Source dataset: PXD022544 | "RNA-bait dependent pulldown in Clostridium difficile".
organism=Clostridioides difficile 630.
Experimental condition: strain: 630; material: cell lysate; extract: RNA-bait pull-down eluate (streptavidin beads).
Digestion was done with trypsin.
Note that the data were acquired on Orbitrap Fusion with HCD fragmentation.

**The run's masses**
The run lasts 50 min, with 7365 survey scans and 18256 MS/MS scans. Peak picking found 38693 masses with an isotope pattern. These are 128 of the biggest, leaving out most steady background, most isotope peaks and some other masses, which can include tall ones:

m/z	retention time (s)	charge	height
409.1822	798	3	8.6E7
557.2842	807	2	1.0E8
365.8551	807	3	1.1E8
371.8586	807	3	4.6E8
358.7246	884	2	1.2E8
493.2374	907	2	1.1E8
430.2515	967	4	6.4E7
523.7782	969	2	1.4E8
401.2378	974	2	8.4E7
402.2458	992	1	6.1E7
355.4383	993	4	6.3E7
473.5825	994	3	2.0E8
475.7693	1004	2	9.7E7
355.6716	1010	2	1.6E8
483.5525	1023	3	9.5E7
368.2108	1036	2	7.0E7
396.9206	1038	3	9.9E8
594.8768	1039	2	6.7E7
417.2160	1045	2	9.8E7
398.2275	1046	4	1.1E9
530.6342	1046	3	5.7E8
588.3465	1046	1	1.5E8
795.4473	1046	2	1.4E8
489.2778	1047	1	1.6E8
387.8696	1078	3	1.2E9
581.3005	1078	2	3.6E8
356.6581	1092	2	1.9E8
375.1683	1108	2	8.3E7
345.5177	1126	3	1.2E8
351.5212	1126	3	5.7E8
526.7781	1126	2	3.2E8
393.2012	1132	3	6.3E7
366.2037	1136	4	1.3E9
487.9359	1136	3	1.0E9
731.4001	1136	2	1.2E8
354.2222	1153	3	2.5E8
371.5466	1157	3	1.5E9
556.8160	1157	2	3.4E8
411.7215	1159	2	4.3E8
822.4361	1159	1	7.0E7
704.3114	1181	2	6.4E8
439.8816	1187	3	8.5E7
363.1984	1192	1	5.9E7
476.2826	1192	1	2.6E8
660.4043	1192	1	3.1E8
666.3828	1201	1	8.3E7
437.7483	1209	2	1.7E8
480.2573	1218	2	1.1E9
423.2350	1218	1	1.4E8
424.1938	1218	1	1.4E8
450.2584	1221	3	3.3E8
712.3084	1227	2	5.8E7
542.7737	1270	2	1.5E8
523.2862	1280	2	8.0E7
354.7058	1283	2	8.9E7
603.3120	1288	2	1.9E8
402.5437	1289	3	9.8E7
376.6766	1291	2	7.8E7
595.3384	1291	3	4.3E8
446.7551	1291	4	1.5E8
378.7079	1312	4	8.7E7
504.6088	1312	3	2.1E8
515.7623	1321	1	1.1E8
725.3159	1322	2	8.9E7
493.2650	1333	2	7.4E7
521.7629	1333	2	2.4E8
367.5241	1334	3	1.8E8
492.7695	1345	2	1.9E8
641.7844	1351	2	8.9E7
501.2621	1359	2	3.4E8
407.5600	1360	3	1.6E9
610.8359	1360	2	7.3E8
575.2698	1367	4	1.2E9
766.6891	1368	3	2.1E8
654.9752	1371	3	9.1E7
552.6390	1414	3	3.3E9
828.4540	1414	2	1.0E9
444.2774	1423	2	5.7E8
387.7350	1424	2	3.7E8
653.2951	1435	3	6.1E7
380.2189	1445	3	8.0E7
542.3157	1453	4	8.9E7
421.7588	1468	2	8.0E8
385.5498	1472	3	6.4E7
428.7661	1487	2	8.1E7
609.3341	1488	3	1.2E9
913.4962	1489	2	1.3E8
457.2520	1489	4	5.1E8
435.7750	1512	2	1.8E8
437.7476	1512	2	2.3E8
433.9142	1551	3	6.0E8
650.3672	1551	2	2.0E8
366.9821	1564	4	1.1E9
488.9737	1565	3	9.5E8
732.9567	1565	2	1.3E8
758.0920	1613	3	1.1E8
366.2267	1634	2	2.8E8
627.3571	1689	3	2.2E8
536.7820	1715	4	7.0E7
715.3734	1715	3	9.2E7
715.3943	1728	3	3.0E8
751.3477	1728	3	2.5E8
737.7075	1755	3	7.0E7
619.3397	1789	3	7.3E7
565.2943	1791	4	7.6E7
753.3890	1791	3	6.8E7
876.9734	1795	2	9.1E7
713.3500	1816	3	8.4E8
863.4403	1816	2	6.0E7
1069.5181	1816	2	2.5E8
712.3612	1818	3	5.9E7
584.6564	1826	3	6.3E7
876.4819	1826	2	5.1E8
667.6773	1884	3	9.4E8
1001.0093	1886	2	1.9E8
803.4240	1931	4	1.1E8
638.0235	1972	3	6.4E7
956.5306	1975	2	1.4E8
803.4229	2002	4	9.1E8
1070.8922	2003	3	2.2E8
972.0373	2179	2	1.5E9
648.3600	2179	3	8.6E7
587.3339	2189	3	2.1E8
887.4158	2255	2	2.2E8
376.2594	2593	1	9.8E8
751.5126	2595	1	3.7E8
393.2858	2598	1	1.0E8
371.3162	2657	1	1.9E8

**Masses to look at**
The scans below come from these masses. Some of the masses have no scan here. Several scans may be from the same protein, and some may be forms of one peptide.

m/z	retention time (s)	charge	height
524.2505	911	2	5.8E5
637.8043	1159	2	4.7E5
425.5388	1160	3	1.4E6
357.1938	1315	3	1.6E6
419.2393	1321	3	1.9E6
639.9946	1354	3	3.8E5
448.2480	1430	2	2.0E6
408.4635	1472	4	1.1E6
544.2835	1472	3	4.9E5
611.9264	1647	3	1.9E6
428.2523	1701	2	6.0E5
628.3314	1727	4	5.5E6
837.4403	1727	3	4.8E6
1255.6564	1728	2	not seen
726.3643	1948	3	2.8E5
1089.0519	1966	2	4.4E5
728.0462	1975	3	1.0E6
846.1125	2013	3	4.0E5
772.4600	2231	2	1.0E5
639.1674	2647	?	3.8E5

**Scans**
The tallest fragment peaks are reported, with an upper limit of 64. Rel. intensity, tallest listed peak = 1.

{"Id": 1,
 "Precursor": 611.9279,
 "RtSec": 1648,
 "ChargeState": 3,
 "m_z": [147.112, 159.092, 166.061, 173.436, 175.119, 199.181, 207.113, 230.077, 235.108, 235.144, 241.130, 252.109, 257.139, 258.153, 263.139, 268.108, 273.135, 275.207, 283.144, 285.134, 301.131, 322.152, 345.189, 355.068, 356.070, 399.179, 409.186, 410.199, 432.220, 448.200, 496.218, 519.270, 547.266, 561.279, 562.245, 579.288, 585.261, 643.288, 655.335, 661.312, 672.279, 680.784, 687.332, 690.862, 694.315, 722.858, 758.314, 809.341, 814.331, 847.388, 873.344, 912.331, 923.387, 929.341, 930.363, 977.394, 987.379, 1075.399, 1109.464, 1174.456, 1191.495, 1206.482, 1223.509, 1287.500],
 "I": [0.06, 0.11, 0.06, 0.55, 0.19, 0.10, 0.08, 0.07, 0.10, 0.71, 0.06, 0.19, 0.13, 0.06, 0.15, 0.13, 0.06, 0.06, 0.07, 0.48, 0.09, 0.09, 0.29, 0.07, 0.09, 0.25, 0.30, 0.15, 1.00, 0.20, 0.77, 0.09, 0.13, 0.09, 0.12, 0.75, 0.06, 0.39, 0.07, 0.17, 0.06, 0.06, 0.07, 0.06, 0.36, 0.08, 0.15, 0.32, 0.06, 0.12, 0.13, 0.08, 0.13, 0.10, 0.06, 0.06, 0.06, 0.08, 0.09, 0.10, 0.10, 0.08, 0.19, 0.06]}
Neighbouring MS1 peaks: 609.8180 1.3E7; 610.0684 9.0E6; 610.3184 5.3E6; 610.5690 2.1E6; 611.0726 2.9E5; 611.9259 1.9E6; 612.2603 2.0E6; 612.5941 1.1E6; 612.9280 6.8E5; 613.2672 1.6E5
Likeliest peptide: VYFHNWNDDFSSM[Oxidation]R, 99%
From: Glycosyltransferase (CD630_02400, Q18CX6)
Interpreted peaks: 432.220 -> y4-CH4SO | 496.218 -> y4 | 579.288 -> y5-CH4SO | 235.144 -> a2 | 643.288 -> y5 | 694.315 -> y6-CH4SO | 809.341 -> y7-CH4SO | 409.186 -> y3 | 345.189 -> y3-CH4SO | 399.179 -> internal FHN | 448.200 -> internal YFH | 1223.509 -> y10-CH4SO | 175.119 -> y1 | 661.312 -> b5 | 263.139 -> b2 | 758.314 -> y6 | 547.266 -> b4 | 873.344 -> y7 | 923.387 -> y8-CH4SO | 847.388 -> b6 | 159.092 -> imm W | 1191.495 -> b9 | 1174.456 -> b9-NH3 | 1109.464 -> y9-CH4SO | 519.270 -> a4 | 322.152 -> y2 | 1287.500 -> y10 | 987.379 -> y8 | 585.261 -> internal FHNW

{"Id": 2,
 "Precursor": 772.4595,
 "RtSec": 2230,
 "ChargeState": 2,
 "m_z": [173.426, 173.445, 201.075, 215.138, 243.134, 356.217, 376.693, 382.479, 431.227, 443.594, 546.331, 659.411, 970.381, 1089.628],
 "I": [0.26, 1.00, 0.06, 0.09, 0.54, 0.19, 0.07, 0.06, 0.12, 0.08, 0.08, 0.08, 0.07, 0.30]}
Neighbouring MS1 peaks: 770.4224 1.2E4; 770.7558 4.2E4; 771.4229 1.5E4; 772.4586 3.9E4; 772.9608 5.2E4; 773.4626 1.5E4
Likeliest peptide: LEIVPGYLITNLAK, 90%
From: Glycosyltransferase (CD630_02400, Q18CX6)
Interpreted peaks: 243.134 -> b2 | 1089.628 -> y10 | 356.217 -> b3 | 431.227 -> internal PGYL | 215.138 -> a2 | 659.411 -> y6 | 546.331 -> y5

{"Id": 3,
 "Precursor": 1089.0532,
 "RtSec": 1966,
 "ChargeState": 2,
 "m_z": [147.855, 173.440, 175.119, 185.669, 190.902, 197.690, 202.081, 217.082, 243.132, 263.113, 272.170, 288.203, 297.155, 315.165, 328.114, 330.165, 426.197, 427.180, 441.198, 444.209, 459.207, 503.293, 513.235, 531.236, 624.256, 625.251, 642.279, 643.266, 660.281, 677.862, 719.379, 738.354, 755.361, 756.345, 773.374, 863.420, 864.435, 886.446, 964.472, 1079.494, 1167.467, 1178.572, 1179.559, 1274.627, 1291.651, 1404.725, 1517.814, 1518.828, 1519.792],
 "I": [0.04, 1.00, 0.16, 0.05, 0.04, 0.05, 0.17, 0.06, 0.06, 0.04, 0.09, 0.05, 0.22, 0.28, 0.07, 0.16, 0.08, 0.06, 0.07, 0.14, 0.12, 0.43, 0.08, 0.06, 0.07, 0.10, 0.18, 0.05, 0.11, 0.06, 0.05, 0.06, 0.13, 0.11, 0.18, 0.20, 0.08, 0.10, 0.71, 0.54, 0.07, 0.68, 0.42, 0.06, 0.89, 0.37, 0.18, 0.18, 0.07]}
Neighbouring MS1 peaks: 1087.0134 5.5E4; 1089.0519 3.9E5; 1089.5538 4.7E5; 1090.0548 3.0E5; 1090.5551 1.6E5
Likeliest peptide: NSIESELIIVDTGSTDNTIR, 99%
From: Glycosyltransferase (CD630_02400, Q18CX6)
Interpreted peaks: 1291.651 -> y12 | 964.472 -> y9 | 1178.572 -> y11 | 1079.494 -> y10 | 503.293 -> y4 | 1404.725 -> y13 | 315.165 -> b3 | 297.155 -> b3-H2O | 863.420 -> y8 | 1518.828 -> y14 iso1 | 773.374 -> b7 | 1517.814 -> y14 | 642.279 -> b6-H2O | 202.081 -> b2 | 175.119 -> y1 | 330.165 -> internal SIE | 444.209 -> b4 | 755.361 -> b7-H2O | 459.207 -> internal IESE | 660.281 -> b6 | 756.345 -> b7-NH3 | 886.446 -> b8 | 513.235 -> b5-H2O | 426.197 -> b4-H2O | 427.180 -> b4-NH3 | 1274.627 -> y12-NH3 | 531.236 -> b5 | 243.132 -> internal IE | 217.082 -> internal ES | 719.379 -> y6 | 643.266 -> b6-NH3 | 288.203 -> y2

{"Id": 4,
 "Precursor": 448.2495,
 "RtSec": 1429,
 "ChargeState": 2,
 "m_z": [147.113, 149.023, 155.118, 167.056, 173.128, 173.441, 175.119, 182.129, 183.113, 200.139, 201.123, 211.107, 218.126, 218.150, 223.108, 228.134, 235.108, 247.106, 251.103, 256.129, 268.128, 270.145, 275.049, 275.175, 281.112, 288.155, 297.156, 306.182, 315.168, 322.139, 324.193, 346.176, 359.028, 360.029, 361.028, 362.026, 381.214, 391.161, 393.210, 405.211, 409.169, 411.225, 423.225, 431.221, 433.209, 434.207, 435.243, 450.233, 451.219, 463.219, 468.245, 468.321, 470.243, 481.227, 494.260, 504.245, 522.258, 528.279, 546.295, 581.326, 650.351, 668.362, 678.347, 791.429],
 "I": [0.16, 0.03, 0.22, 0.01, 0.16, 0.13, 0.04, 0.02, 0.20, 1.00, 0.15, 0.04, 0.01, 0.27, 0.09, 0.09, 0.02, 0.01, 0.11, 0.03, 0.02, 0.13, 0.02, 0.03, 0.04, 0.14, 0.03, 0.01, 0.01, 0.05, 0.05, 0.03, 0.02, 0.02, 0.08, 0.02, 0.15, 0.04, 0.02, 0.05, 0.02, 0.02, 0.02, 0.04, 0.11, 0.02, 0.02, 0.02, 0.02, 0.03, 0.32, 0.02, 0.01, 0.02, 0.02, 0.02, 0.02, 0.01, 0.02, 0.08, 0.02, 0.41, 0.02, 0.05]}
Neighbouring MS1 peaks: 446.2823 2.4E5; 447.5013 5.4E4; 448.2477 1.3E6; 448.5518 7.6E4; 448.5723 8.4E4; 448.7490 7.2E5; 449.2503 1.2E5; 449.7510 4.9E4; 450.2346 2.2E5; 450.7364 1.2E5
Likeliest peptide: NISISYAK, 99%
From: Glycosyltransferase (CD630_02400, Q18CX6)
Interpreted peaks: 200.139 -> a2 | 668.362 -> y6 | 468.245 -> y4 | 218.150 -> y2 | 147.113 -> y1 | 381.214 -> y3 | 201.123 -> y2-NH3 | 288.155 -> internal SIS | 270.145 -> internal SIS-H2O | 251.103 -> internal SY | 223.108 -> internal SY-CO | 228.134 -> b2 | 581.326 -> y5 | 322.139 -> internal SYA | 211.107 -> b2-NH3 | 297.156 -> b3-H2O | 678.347 -> b6 | 450.233 -> y4-H2O | 235.108 -> internal YA | 411.225 -> b4-NH3 | 650.351 -> y6-H2O | 451.219 -> y4-NH3 | 315.168 -> b3

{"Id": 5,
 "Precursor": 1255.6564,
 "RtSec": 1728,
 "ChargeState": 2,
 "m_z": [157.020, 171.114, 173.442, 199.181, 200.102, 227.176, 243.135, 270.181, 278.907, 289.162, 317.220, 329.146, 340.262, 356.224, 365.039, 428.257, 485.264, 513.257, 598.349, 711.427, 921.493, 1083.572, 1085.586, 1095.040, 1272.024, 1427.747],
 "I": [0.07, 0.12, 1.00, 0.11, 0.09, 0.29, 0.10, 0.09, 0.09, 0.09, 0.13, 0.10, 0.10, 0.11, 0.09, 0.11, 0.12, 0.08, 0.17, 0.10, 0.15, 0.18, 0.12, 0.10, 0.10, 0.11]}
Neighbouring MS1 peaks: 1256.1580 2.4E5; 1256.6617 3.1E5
Likeliest peptide: LLLEELKEDEKSPYTNYQIGK, 90%
From: Glycosyltransferase (CD630_02400, Q18CX6)
Interpreted peaks: 227.176 -> b2 | 598.349 -> b5 | 317.220 -> y3 | 485.264 -> internal LLEE | 428.257 -> y4-NH3 | 199.181 -> a2 | 340.262 -> b3 | 711.427 -> b6

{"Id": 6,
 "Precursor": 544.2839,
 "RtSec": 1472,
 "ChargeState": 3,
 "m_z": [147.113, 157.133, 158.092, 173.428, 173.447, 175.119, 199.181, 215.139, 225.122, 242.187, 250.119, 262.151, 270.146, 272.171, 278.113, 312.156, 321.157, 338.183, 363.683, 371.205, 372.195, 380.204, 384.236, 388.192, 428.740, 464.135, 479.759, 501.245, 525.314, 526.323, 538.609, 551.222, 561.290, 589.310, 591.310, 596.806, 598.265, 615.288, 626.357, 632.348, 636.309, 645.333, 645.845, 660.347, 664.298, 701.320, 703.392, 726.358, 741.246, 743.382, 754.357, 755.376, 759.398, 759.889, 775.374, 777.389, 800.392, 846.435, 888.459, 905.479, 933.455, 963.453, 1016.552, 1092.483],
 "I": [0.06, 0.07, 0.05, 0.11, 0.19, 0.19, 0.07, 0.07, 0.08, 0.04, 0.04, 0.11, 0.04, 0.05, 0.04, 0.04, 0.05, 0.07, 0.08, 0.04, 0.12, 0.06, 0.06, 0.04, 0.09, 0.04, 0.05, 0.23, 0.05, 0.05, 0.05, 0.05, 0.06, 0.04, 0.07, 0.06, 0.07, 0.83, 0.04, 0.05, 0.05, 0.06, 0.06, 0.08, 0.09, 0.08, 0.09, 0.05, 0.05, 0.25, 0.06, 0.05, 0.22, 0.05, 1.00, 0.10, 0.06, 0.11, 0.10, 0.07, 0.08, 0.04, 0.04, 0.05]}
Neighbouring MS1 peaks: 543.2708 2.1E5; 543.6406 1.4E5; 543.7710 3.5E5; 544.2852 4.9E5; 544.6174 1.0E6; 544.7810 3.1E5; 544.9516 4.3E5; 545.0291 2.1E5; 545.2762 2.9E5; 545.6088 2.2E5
Likeliest peptide: LNRFEDIKNYYR, 99%
From: Glycosyltransferase (CD630_02400, Q18CX6)
Interpreted peaks: 775.374 -> b6 | 615.288 -> y4 | 743.382 -> y5 | 501.245 -> y3 | 175.119 -> y1 | 372.195 -> y5++ | 888.459 -> b7 | 428.740 -> y6++ | 660.347 -> b5 | 363.683 -> y5-NH3++ | 598.265 -> y4-NH3 | 338.183 -> y2 | 384.236 -> b3 | 321.157 -> y2-NH3 | 632.348 -> a5 | 538.609 -> prec-NH3+++ | 726.358 -> y5-NH3 | 158.092 -> y1-NH3 | 242.187 -> internal IK | 250.119 -> internal NY-CO | 1016.552 -> b8 | 278.113 -> internal NY | 388.192 -> b6++

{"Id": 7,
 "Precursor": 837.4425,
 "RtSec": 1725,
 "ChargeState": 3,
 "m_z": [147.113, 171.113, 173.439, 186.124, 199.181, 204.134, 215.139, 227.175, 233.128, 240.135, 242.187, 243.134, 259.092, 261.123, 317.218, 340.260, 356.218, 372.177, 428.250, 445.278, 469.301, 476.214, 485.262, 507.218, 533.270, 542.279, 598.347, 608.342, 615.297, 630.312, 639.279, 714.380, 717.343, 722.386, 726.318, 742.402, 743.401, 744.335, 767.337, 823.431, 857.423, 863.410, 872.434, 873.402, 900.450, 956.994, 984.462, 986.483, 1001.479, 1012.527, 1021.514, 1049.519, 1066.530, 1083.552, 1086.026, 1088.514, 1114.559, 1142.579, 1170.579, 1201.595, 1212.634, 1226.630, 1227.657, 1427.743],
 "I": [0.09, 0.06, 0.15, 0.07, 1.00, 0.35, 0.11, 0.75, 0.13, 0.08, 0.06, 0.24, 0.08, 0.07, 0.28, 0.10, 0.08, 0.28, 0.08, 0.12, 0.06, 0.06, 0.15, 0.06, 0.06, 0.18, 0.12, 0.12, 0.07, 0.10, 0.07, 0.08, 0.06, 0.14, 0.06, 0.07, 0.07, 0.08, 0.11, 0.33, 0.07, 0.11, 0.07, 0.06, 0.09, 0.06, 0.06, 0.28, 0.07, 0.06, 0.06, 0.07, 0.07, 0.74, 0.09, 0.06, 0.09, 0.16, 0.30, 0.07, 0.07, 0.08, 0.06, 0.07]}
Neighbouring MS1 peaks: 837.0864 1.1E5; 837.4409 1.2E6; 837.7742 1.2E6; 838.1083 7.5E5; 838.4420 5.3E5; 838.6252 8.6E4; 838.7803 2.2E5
Same neutral mass as scan 5, at another charge and at about the same time. Shared peaks include that scan's b2, b3, b5 and y3.
Likeliest peptide: LLLEELKEDEKSPYTNYQIGK, 99%
From: Glycosyltransferase (CD630_02400, Q18CX6)
Interpreted peaks: 199.181 -> a2 | 227.175 -> b2 | 1083.552 -> y9 | 204.134 -> y2 | 823.431 -> y7 | 1170.579 -> y10 | 986.483 -> y8 | 372.177 -> internal LEE | 317.218 -> y3 | 243.134 -> internal LE | 542.279 -> y9++ | 1142.579 -> y19++ | 485.262 -> internal LLEE | 722.386 -> y6 | 233.128 -> internal PY-CO | 598.347 -> b5 | 445.278 -> y4 | 608.342 -> y5 | 767.337 -> internal PYTNYQ | 215.139 -> internal LE-CO | 340.260 -> b3 | 1086.026 -> y18++ | 900.450 -> y15++ | 147.113 -> y1 | 428.250 -> y4-NH3 | 356.218 -> internal LLE | 259.092 -> internal EE | 714.380 -> b12++ | 1427.743 -> b12 | 186.124 -> y2-H2O | 1212.634 -> b10 | 261.123 -> internal PY | 639.279 -> internal PYTNY | 1066.530 -> y9-NH3 | 469.301 -> b4 | 533.270 -> y9-H2O++ | 1021.514 -> y17++ | 507.218 -> internal TNYQ | 956.994 -> y16++ | 171.113 -> internal IG | 242.187 -> internal LK | 476.214 -> internal PYTN

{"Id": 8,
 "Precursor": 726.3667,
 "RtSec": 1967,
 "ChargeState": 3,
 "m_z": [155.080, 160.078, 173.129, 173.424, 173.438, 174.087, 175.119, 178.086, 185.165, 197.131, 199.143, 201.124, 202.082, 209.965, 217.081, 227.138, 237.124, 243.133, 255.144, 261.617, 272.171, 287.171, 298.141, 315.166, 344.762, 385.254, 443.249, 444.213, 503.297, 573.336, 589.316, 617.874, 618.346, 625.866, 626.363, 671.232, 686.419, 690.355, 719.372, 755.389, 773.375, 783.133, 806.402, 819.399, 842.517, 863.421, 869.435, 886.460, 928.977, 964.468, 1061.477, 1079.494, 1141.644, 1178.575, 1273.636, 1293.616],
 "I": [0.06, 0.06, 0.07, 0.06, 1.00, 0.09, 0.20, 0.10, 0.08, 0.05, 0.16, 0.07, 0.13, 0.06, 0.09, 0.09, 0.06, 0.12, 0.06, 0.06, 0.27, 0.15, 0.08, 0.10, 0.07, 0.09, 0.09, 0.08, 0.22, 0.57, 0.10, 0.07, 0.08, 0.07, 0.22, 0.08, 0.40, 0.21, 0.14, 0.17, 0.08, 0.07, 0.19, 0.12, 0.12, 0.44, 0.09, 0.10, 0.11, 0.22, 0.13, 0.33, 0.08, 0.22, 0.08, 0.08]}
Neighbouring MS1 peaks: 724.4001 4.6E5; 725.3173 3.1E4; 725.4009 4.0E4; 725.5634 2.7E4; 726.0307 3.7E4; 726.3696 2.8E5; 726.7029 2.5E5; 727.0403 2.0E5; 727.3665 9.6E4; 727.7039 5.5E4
Same neutral mass as scan 3, at another charge and at about the same time. The peaks in common include scan 3's b8, y1, y4, y6, y8, y9, y10 and y11.
Likeliest peptide: NSIESELIIVDTGSTDNTIR, 99%
From: Glycosyltransferase (CD630_02400, Q18CX6)
Interpreted peaks: 863.421 -> y8 | 1079.494 -> y10 | 964.468 -> y9 | 1178.575 -> y11 | 503.297 -> y4 | 175.119 -> y1 | 806.402 -> y7 | 287.171 -> a3 | 719.372 -> y6 | 1061.477 -> y10-H2O | 202.082 -> b2 | 886.460 -> b8 | 315.166 -> b3 | 869.435 -> b8-NH3 | 443.249 -> internal SELI | 174.087 -> a2 | 773.375 -> b7 | 444.213 -> b4 | 1273.636 -> y12-H2O | 298.141 -> b3-NH3

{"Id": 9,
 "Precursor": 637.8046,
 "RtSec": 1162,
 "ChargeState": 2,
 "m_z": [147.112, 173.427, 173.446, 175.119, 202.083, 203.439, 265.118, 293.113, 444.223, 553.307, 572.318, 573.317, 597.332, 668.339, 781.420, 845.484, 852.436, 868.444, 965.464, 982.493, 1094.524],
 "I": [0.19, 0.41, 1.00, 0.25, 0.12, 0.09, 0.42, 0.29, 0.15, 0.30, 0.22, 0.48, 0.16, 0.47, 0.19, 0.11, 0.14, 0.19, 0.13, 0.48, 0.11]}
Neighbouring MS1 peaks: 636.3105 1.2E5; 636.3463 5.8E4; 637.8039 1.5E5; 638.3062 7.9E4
Likeliest peptide: YENSIDSYKR, 99%
From: Glycosyltransferase (CD630_02400, Q18CX6)
Interpreted peaks: 982.493 -> y8 | 668.339 -> y5 | 265.118 -> a2 | 553.307 -> y4 | 293.113 -> b2 | 175.119 -> y1 | 781.420 -> y6 | 868.444 -> y7 | 965.464 -> y8-NH3 | 202.083 -> internal NS

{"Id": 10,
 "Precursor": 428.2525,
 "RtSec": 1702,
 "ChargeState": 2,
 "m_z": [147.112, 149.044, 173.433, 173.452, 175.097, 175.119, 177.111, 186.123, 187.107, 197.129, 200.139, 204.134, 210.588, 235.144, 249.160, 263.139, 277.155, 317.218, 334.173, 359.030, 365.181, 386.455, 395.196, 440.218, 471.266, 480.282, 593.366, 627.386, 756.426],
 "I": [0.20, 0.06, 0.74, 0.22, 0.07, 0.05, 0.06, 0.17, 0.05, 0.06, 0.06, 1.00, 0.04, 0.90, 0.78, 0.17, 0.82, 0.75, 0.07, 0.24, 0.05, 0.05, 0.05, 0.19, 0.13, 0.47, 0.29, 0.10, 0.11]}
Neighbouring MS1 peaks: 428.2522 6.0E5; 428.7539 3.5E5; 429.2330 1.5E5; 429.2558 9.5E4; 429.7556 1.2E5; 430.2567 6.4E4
Likeliest peptide: VYLYLGK, 99%
From: Glycosyltransferase (CD630_02400, Q18CX6)
Interpreted peaks: 204.134 -> y2 | 235.144 -> a2 | 277.155 -> internal YL | 249.160 -> internal YL-CO | 317.218 -> y3 | 480.282 -> y4 | 593.366 -> y5 | 147.112 -> y1 | 440.218 -> internal YLY | 186.123 -> y2-H2O | 263.139 -> b2 | 756.426 -> y6 | 334.173 -> internal YLG | 187.107 -> y2-NH3

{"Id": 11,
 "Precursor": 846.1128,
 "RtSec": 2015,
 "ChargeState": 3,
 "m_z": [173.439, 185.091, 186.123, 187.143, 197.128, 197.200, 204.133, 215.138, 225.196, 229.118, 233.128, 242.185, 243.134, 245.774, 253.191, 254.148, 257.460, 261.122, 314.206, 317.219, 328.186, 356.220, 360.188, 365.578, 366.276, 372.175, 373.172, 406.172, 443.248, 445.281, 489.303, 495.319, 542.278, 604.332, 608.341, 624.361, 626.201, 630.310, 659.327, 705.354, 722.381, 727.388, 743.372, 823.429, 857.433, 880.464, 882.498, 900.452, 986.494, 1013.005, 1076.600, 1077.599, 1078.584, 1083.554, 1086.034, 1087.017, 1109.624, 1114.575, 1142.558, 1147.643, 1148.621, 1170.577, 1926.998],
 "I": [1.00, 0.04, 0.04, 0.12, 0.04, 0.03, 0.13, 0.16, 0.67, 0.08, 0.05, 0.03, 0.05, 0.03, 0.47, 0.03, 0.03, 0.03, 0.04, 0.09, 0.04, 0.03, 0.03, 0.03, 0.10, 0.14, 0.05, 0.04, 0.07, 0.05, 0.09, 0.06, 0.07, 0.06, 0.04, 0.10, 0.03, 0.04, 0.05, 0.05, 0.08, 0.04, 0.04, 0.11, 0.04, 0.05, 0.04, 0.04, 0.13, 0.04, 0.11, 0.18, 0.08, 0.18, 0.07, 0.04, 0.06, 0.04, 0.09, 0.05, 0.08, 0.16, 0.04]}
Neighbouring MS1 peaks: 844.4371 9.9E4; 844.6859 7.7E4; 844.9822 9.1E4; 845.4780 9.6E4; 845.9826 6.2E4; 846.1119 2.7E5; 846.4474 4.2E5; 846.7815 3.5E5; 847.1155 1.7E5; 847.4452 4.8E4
Against scan 7, the neutral mass is about 26.01 Da heavier. Shared peaks include that scan's y7, y8, y9, y9++, y10, y15++, y18++ and y19++. Moved by the same mass, divided by the ion's charge: scan 7's b2 to 253.191, b3 to 366.276, b4 to 495.319, b5 to 624.361, b12++ to 727.388.
Likeliest peptide: [Delta:H(2)C(2)]-LLLEELKEDEKSPYTNYQIGK, 85%
From: Glycosyltransferase (CD630_02400, Q18CX6)
Interpreted peaks: 225.196 -> a2 | 253.191 -> b2 | 1083.554 -> y9 | 1170.577 -> y10 | 215.138 -> internal LE-CO | 372.175 -> internal LEE | 986.494 -> y8 | 204.133 -> y2 | 823.429 -> y7 | 366.276 -> b3 | 624.361 -> b5 | 317.219 -> y3 | 1142.558 -> y19++ | 722.381 -> y6 | 1086.034 -> y18++ | 542.278 -> y9++ | 495.319 -> b4 | 1109.624 -> b9 | 233.128 -> internal PY-CO | 445.281 -> y4 | 243.134 -> internal LE | 373.172 -> internal KED | 705.354 -> y6-NH3 | 1013.005 -> y17-NH3++ | 900.452 -> y15++ | 186.123 -> y2-H2O | 608.341 -> y5 | 185.091 -> internal SP | 406.172 -> internal NYQ | 727.388 -> b12++ | 242.185 -> internal LK | 356.220 -> internal LLE | 261.122 -> internal PY

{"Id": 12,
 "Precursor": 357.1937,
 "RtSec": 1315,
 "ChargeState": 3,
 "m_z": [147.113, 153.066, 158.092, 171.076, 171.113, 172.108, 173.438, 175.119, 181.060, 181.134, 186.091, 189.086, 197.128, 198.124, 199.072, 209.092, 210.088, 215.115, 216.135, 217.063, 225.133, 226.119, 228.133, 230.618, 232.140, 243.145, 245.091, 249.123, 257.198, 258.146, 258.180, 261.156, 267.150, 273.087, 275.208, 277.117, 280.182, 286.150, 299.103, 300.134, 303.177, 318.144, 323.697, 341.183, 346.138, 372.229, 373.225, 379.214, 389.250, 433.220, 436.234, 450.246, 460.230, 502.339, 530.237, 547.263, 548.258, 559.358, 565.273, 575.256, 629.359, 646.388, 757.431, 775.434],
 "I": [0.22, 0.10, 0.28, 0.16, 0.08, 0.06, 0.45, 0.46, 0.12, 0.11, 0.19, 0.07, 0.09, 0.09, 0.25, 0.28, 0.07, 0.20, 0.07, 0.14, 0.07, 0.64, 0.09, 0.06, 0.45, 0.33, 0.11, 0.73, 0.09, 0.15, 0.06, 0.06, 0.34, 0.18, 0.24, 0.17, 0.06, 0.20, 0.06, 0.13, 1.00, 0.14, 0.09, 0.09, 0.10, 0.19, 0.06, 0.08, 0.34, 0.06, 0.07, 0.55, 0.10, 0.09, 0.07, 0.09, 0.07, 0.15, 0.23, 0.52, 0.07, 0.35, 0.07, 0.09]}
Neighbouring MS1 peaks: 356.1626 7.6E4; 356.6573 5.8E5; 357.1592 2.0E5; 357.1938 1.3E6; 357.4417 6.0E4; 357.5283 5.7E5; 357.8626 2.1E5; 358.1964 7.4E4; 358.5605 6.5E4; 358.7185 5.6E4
Likeliest peptide: FFESGLNKK, 99%
From: Glycosyltransferase (CD630_02400, Q18CX6)
Interpreted peaks: 646.388 -> y6 | 267.150 -> a2 | 389.250 -> y3 | 275.208 -> y2 | 147.113 -> y1 | 559.358 -> y5 | 257.198 -> y2-H2O | 502.339 -> y4 | 775.434 -> y7 | 323.697 -> y6++ | 379.214 -> y7-H2O++ | 216.135 -> y6+++ | 629.359 -> y6-NH3 | 258.180 -> y2-NH3 | 280.182 -> y5++

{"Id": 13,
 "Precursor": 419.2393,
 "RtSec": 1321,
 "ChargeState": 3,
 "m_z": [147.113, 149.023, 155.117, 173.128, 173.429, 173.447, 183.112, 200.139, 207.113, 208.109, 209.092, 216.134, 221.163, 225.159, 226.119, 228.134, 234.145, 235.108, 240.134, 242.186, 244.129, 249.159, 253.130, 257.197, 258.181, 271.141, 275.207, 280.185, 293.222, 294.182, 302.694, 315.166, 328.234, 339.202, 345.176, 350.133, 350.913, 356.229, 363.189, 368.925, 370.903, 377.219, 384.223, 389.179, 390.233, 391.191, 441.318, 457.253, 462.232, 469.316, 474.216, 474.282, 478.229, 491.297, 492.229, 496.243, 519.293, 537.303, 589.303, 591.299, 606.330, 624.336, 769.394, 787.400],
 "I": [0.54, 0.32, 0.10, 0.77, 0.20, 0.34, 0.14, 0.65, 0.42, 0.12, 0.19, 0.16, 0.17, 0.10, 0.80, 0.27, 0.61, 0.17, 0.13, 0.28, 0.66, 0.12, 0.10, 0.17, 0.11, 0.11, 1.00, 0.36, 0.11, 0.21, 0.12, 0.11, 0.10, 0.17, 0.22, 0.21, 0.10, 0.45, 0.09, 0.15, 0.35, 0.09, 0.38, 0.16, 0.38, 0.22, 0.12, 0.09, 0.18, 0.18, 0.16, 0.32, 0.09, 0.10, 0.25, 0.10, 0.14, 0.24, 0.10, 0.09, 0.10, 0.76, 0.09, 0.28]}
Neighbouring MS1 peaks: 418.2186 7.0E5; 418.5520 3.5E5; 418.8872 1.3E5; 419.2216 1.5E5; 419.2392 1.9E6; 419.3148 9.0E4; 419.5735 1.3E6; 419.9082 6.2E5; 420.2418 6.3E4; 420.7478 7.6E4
Likeliest peptide: LKNLYSFDKK, 99%
From: Glycosyltransferase (CD630_02400, Q18CX6)
Interpreted peaks: 275.207 -> y2 | 624.336 -> y5 | 147.113 -> y1 | 356.229 -> b3 | 390.233 -> y3 | 787.400 -> y6 | 242.186 -> b2 | 537.303 -> y4 | 350.133 -> internal SFD | 469.316 -> b4 | 257.197 -> y2-H2O | 339.202 -> b3-NH3 | 519.293 -> y4-H2O | 441.318 -> a4 | 258.181 -> y2-NH3 | 606.330 -> y5-H2O | 225.159 -> b2-NH3 | 328.234 -> a3 | 769.394 -> y6-H2O | 478.229 -> internal NLYS

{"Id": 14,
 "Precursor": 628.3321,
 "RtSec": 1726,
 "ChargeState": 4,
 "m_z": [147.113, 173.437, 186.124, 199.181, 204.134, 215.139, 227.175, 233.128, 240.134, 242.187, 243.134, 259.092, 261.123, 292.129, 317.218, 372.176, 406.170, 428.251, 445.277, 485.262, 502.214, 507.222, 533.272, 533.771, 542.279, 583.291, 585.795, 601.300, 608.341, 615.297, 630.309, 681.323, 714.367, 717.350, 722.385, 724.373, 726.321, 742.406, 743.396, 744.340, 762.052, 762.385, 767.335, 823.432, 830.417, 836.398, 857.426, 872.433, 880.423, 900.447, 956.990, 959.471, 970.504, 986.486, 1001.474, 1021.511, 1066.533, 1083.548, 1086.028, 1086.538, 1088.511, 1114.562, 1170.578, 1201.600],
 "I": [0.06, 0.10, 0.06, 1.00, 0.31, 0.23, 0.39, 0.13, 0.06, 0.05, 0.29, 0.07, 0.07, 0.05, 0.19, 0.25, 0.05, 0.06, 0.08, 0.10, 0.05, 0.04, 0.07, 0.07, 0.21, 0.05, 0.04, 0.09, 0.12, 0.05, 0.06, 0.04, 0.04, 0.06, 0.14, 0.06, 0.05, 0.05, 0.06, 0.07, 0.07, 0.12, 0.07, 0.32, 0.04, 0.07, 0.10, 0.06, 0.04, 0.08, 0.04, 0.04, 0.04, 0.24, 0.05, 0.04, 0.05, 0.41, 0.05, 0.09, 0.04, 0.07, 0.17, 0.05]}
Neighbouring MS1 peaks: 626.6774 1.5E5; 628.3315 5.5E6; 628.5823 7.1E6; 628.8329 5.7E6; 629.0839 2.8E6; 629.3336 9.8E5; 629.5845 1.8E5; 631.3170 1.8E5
Same neutral mass as scan 7, in a different charge state and at about the same time. The peaks in common include scan 7's y8, y9, y9++, y10, y15++, y16++, y17++ and y18++.
Likeliest peptide: LLLEELKEDEKSPYTNYQIGK, 99%
From: Glycosyltransferase (CD630_02400, Q18CX6)
Interpreted peaks: 199.181 -> a2 | 1083.548 -> y9 | 227.175 -> b2 | 823.432 -> y7 | 204.134 -> y2 | 243.134 -> internal LE | 372.176 -> internal LEE | 986.486 -> y8 | 215.139 -> internal LE-CO | 542.279 -> y9++ | 317.218 -> y3 | 1170.578 -> y10 | 722.385 -> y6 | 233.128 -> internal PY-CO | 608.341 -> y5 | 762.385 -> y19+++ iso1 | 485.262 -> internal LLEE | 1086.538 -> y18++ iso1 | 900.447 -> y15++ | 445.277 -> y4 | 259.092 -> internal EE | 762.052 -> y19+++ | 533.771 -> y9-H2O++ iso1 | 261.123 -> internal PY | 533.272 -> y9-H2O++ | 836.398 -> y14++ | 767.335 -> internal PYTNYQ | 428.251 -> y4-NH3 | 147.113 -> y1 | 186.124 -> y2-H2O | 1086.028 -> y18++ | 502.214 -> internal KEDE | 242.187 -> internal LK | 406.170 -> internal NYQ | 292.129 -> internal YQ | 507.222 -> internal TNYQ | 956.990 -> y16++ | 585.795 -> y10++ | 1021.511 -> y17++ | 714.367 -> y12++

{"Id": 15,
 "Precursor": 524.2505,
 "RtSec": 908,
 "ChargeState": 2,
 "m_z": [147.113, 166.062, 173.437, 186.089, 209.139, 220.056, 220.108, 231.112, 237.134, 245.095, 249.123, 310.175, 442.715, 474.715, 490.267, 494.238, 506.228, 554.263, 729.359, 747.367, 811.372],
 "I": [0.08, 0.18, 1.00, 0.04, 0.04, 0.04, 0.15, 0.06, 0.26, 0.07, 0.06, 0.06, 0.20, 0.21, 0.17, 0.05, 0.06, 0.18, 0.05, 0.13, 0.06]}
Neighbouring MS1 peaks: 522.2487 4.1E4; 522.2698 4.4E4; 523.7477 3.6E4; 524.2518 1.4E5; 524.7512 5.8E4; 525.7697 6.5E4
Likeliest peptide: VHEQPM[Oxidation]YK, 99%
From: Glycosyltransferase (CD630_02400, Q18CX6)
Interpreted peaks: 237.134 -> b2 | 474.715 -> y7++ | 442.715 -> y7-CH4SO++ | 554.263 -> y4 | 490.267 -> y4-CH4SO | 747.367 -> y6-CH4SO | 147.113 -> y1 | 811.372 -> y6 | 310.175 -> y2 | 494.238 -> b4 | 209.139 -> a2

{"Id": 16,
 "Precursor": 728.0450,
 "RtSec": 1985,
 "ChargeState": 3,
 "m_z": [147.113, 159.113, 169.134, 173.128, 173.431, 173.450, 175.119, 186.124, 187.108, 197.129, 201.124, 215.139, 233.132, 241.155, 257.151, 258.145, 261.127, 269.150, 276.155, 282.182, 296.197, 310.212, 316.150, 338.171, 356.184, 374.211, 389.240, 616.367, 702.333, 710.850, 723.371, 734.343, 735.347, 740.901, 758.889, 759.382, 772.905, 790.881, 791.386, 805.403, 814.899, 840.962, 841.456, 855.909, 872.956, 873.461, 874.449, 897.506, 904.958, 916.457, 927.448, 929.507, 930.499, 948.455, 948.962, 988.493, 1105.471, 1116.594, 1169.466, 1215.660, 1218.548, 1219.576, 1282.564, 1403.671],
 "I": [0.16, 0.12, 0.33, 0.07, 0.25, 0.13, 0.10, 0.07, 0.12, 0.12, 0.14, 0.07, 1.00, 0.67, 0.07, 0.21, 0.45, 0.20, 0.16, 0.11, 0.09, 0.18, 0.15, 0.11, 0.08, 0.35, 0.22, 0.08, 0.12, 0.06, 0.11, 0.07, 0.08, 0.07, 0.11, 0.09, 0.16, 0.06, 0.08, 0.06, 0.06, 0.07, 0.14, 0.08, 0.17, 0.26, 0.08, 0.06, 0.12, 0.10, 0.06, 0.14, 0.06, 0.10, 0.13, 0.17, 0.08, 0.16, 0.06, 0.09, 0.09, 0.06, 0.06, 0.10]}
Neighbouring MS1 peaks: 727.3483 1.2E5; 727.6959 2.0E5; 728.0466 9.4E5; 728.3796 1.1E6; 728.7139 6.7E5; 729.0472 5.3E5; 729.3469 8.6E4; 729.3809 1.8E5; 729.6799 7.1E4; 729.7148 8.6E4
Likeliest peptide: M[Oxidation]LLSIVMM[Dioxidation]VKNEENILEK, 45%; or M[Oxidation]LLSIVM[Dioxidation]MVKNEENILEK, 45%
Too few site-determining ions to place the modification firmly.
From: Glycosyltransferase (CD630_02400, Q18CX6)
Interpreted peaks for the leading candidate: 233.132 -> a2 | 261.127 -> b2 | 374.211 -> b3 | 389.240 -> y3 | 258.145 -> y2-H2O | 310.212 -> b3-CH4SO | 988.493 -> y8 | 1116.594 -> y9 | 147.113 -> y1 | 276.155 -> y2 | 904.958 -> y15++ | 197.129 -> b2-CH4SO | 1215.660 -> y10 | 616.367 -> y5 | 874.449 -> y7 | 710.850 -> b12-NH3++

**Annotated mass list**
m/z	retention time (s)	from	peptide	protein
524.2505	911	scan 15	VHEQPM[Oxidation]YK	Glycosyltransferase (Q18CX6)
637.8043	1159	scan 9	YENSIDSYKR	Glycosyltransferase (Q18CX6)
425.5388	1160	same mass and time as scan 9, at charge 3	YENSIDSYKR	Glycosyltransferase (Q18CX6)
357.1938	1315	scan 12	FFESGLNKK	Glycosyltransferase (Q18CX6)
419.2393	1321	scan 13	LKNLYSFDKK	Glycosyltransferase (Q18CX6)
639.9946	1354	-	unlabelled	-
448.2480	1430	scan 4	NISISYAK	Glycosyltransferase (Q18CX6)
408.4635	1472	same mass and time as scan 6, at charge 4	LNRFEDIKNYYR	Glycosyltransferase (Q18CX6)
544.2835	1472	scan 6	LNRFEDIKNYYR	Glycosyltransferase (Q18CX6)
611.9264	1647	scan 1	VYFHNWNDDFSSM[Oxidation]R	Glycosyltransferase (Q18CX6)
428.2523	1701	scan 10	VYLYLGK	Glycosyltransferase (Q18CX6)
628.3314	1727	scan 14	LLLEELKEDEKSPYTNYQIGK	Glycosyltransferase (Q18CX6)
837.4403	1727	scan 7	LLLEELKEDEKSPYTNYQIGK	Glycosyltransferase (Q18CX6)
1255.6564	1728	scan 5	LLLEELKEDEKSPYTNYQIGK	Glycosyltransferase (Q18CX6)
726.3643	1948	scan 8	NSIESELIIVDTGSTDNTIR	Glycosyltransferase (Q18CX6)
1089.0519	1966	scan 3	NSIESELIIVDTGSTDNTIR	Glycosyltransferase (Q18CX6)
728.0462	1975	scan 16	M[Oxidation]LLSIVMM[Dioxidation]VKNEENILEK (site uncertain)	Glycosyltransferase (Q18CX6)
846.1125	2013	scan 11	[Delta:H(2)C(2)]-LLLEELKEDEKSPYTNYQIGK	Glycosyltransferase (Q18CX6)
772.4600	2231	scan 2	LEIVPGYLITNLAK	Glycosyltransferase (Q18CX6)
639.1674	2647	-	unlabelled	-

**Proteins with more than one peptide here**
- Scans 1, 2, 3, 4, 5, 6, 7, 8, 9, 10, 11, 12, 13, 14, 15 and 16: 12 peptides of Glycosyltransferase (CD630_02400, Q18CX6). These scans cover residues 1-18, 28-47, 56-77, 99-107, 115-124, 146-153, 186-206, 231-251, 286-295 and 369-380 of its 713 residues.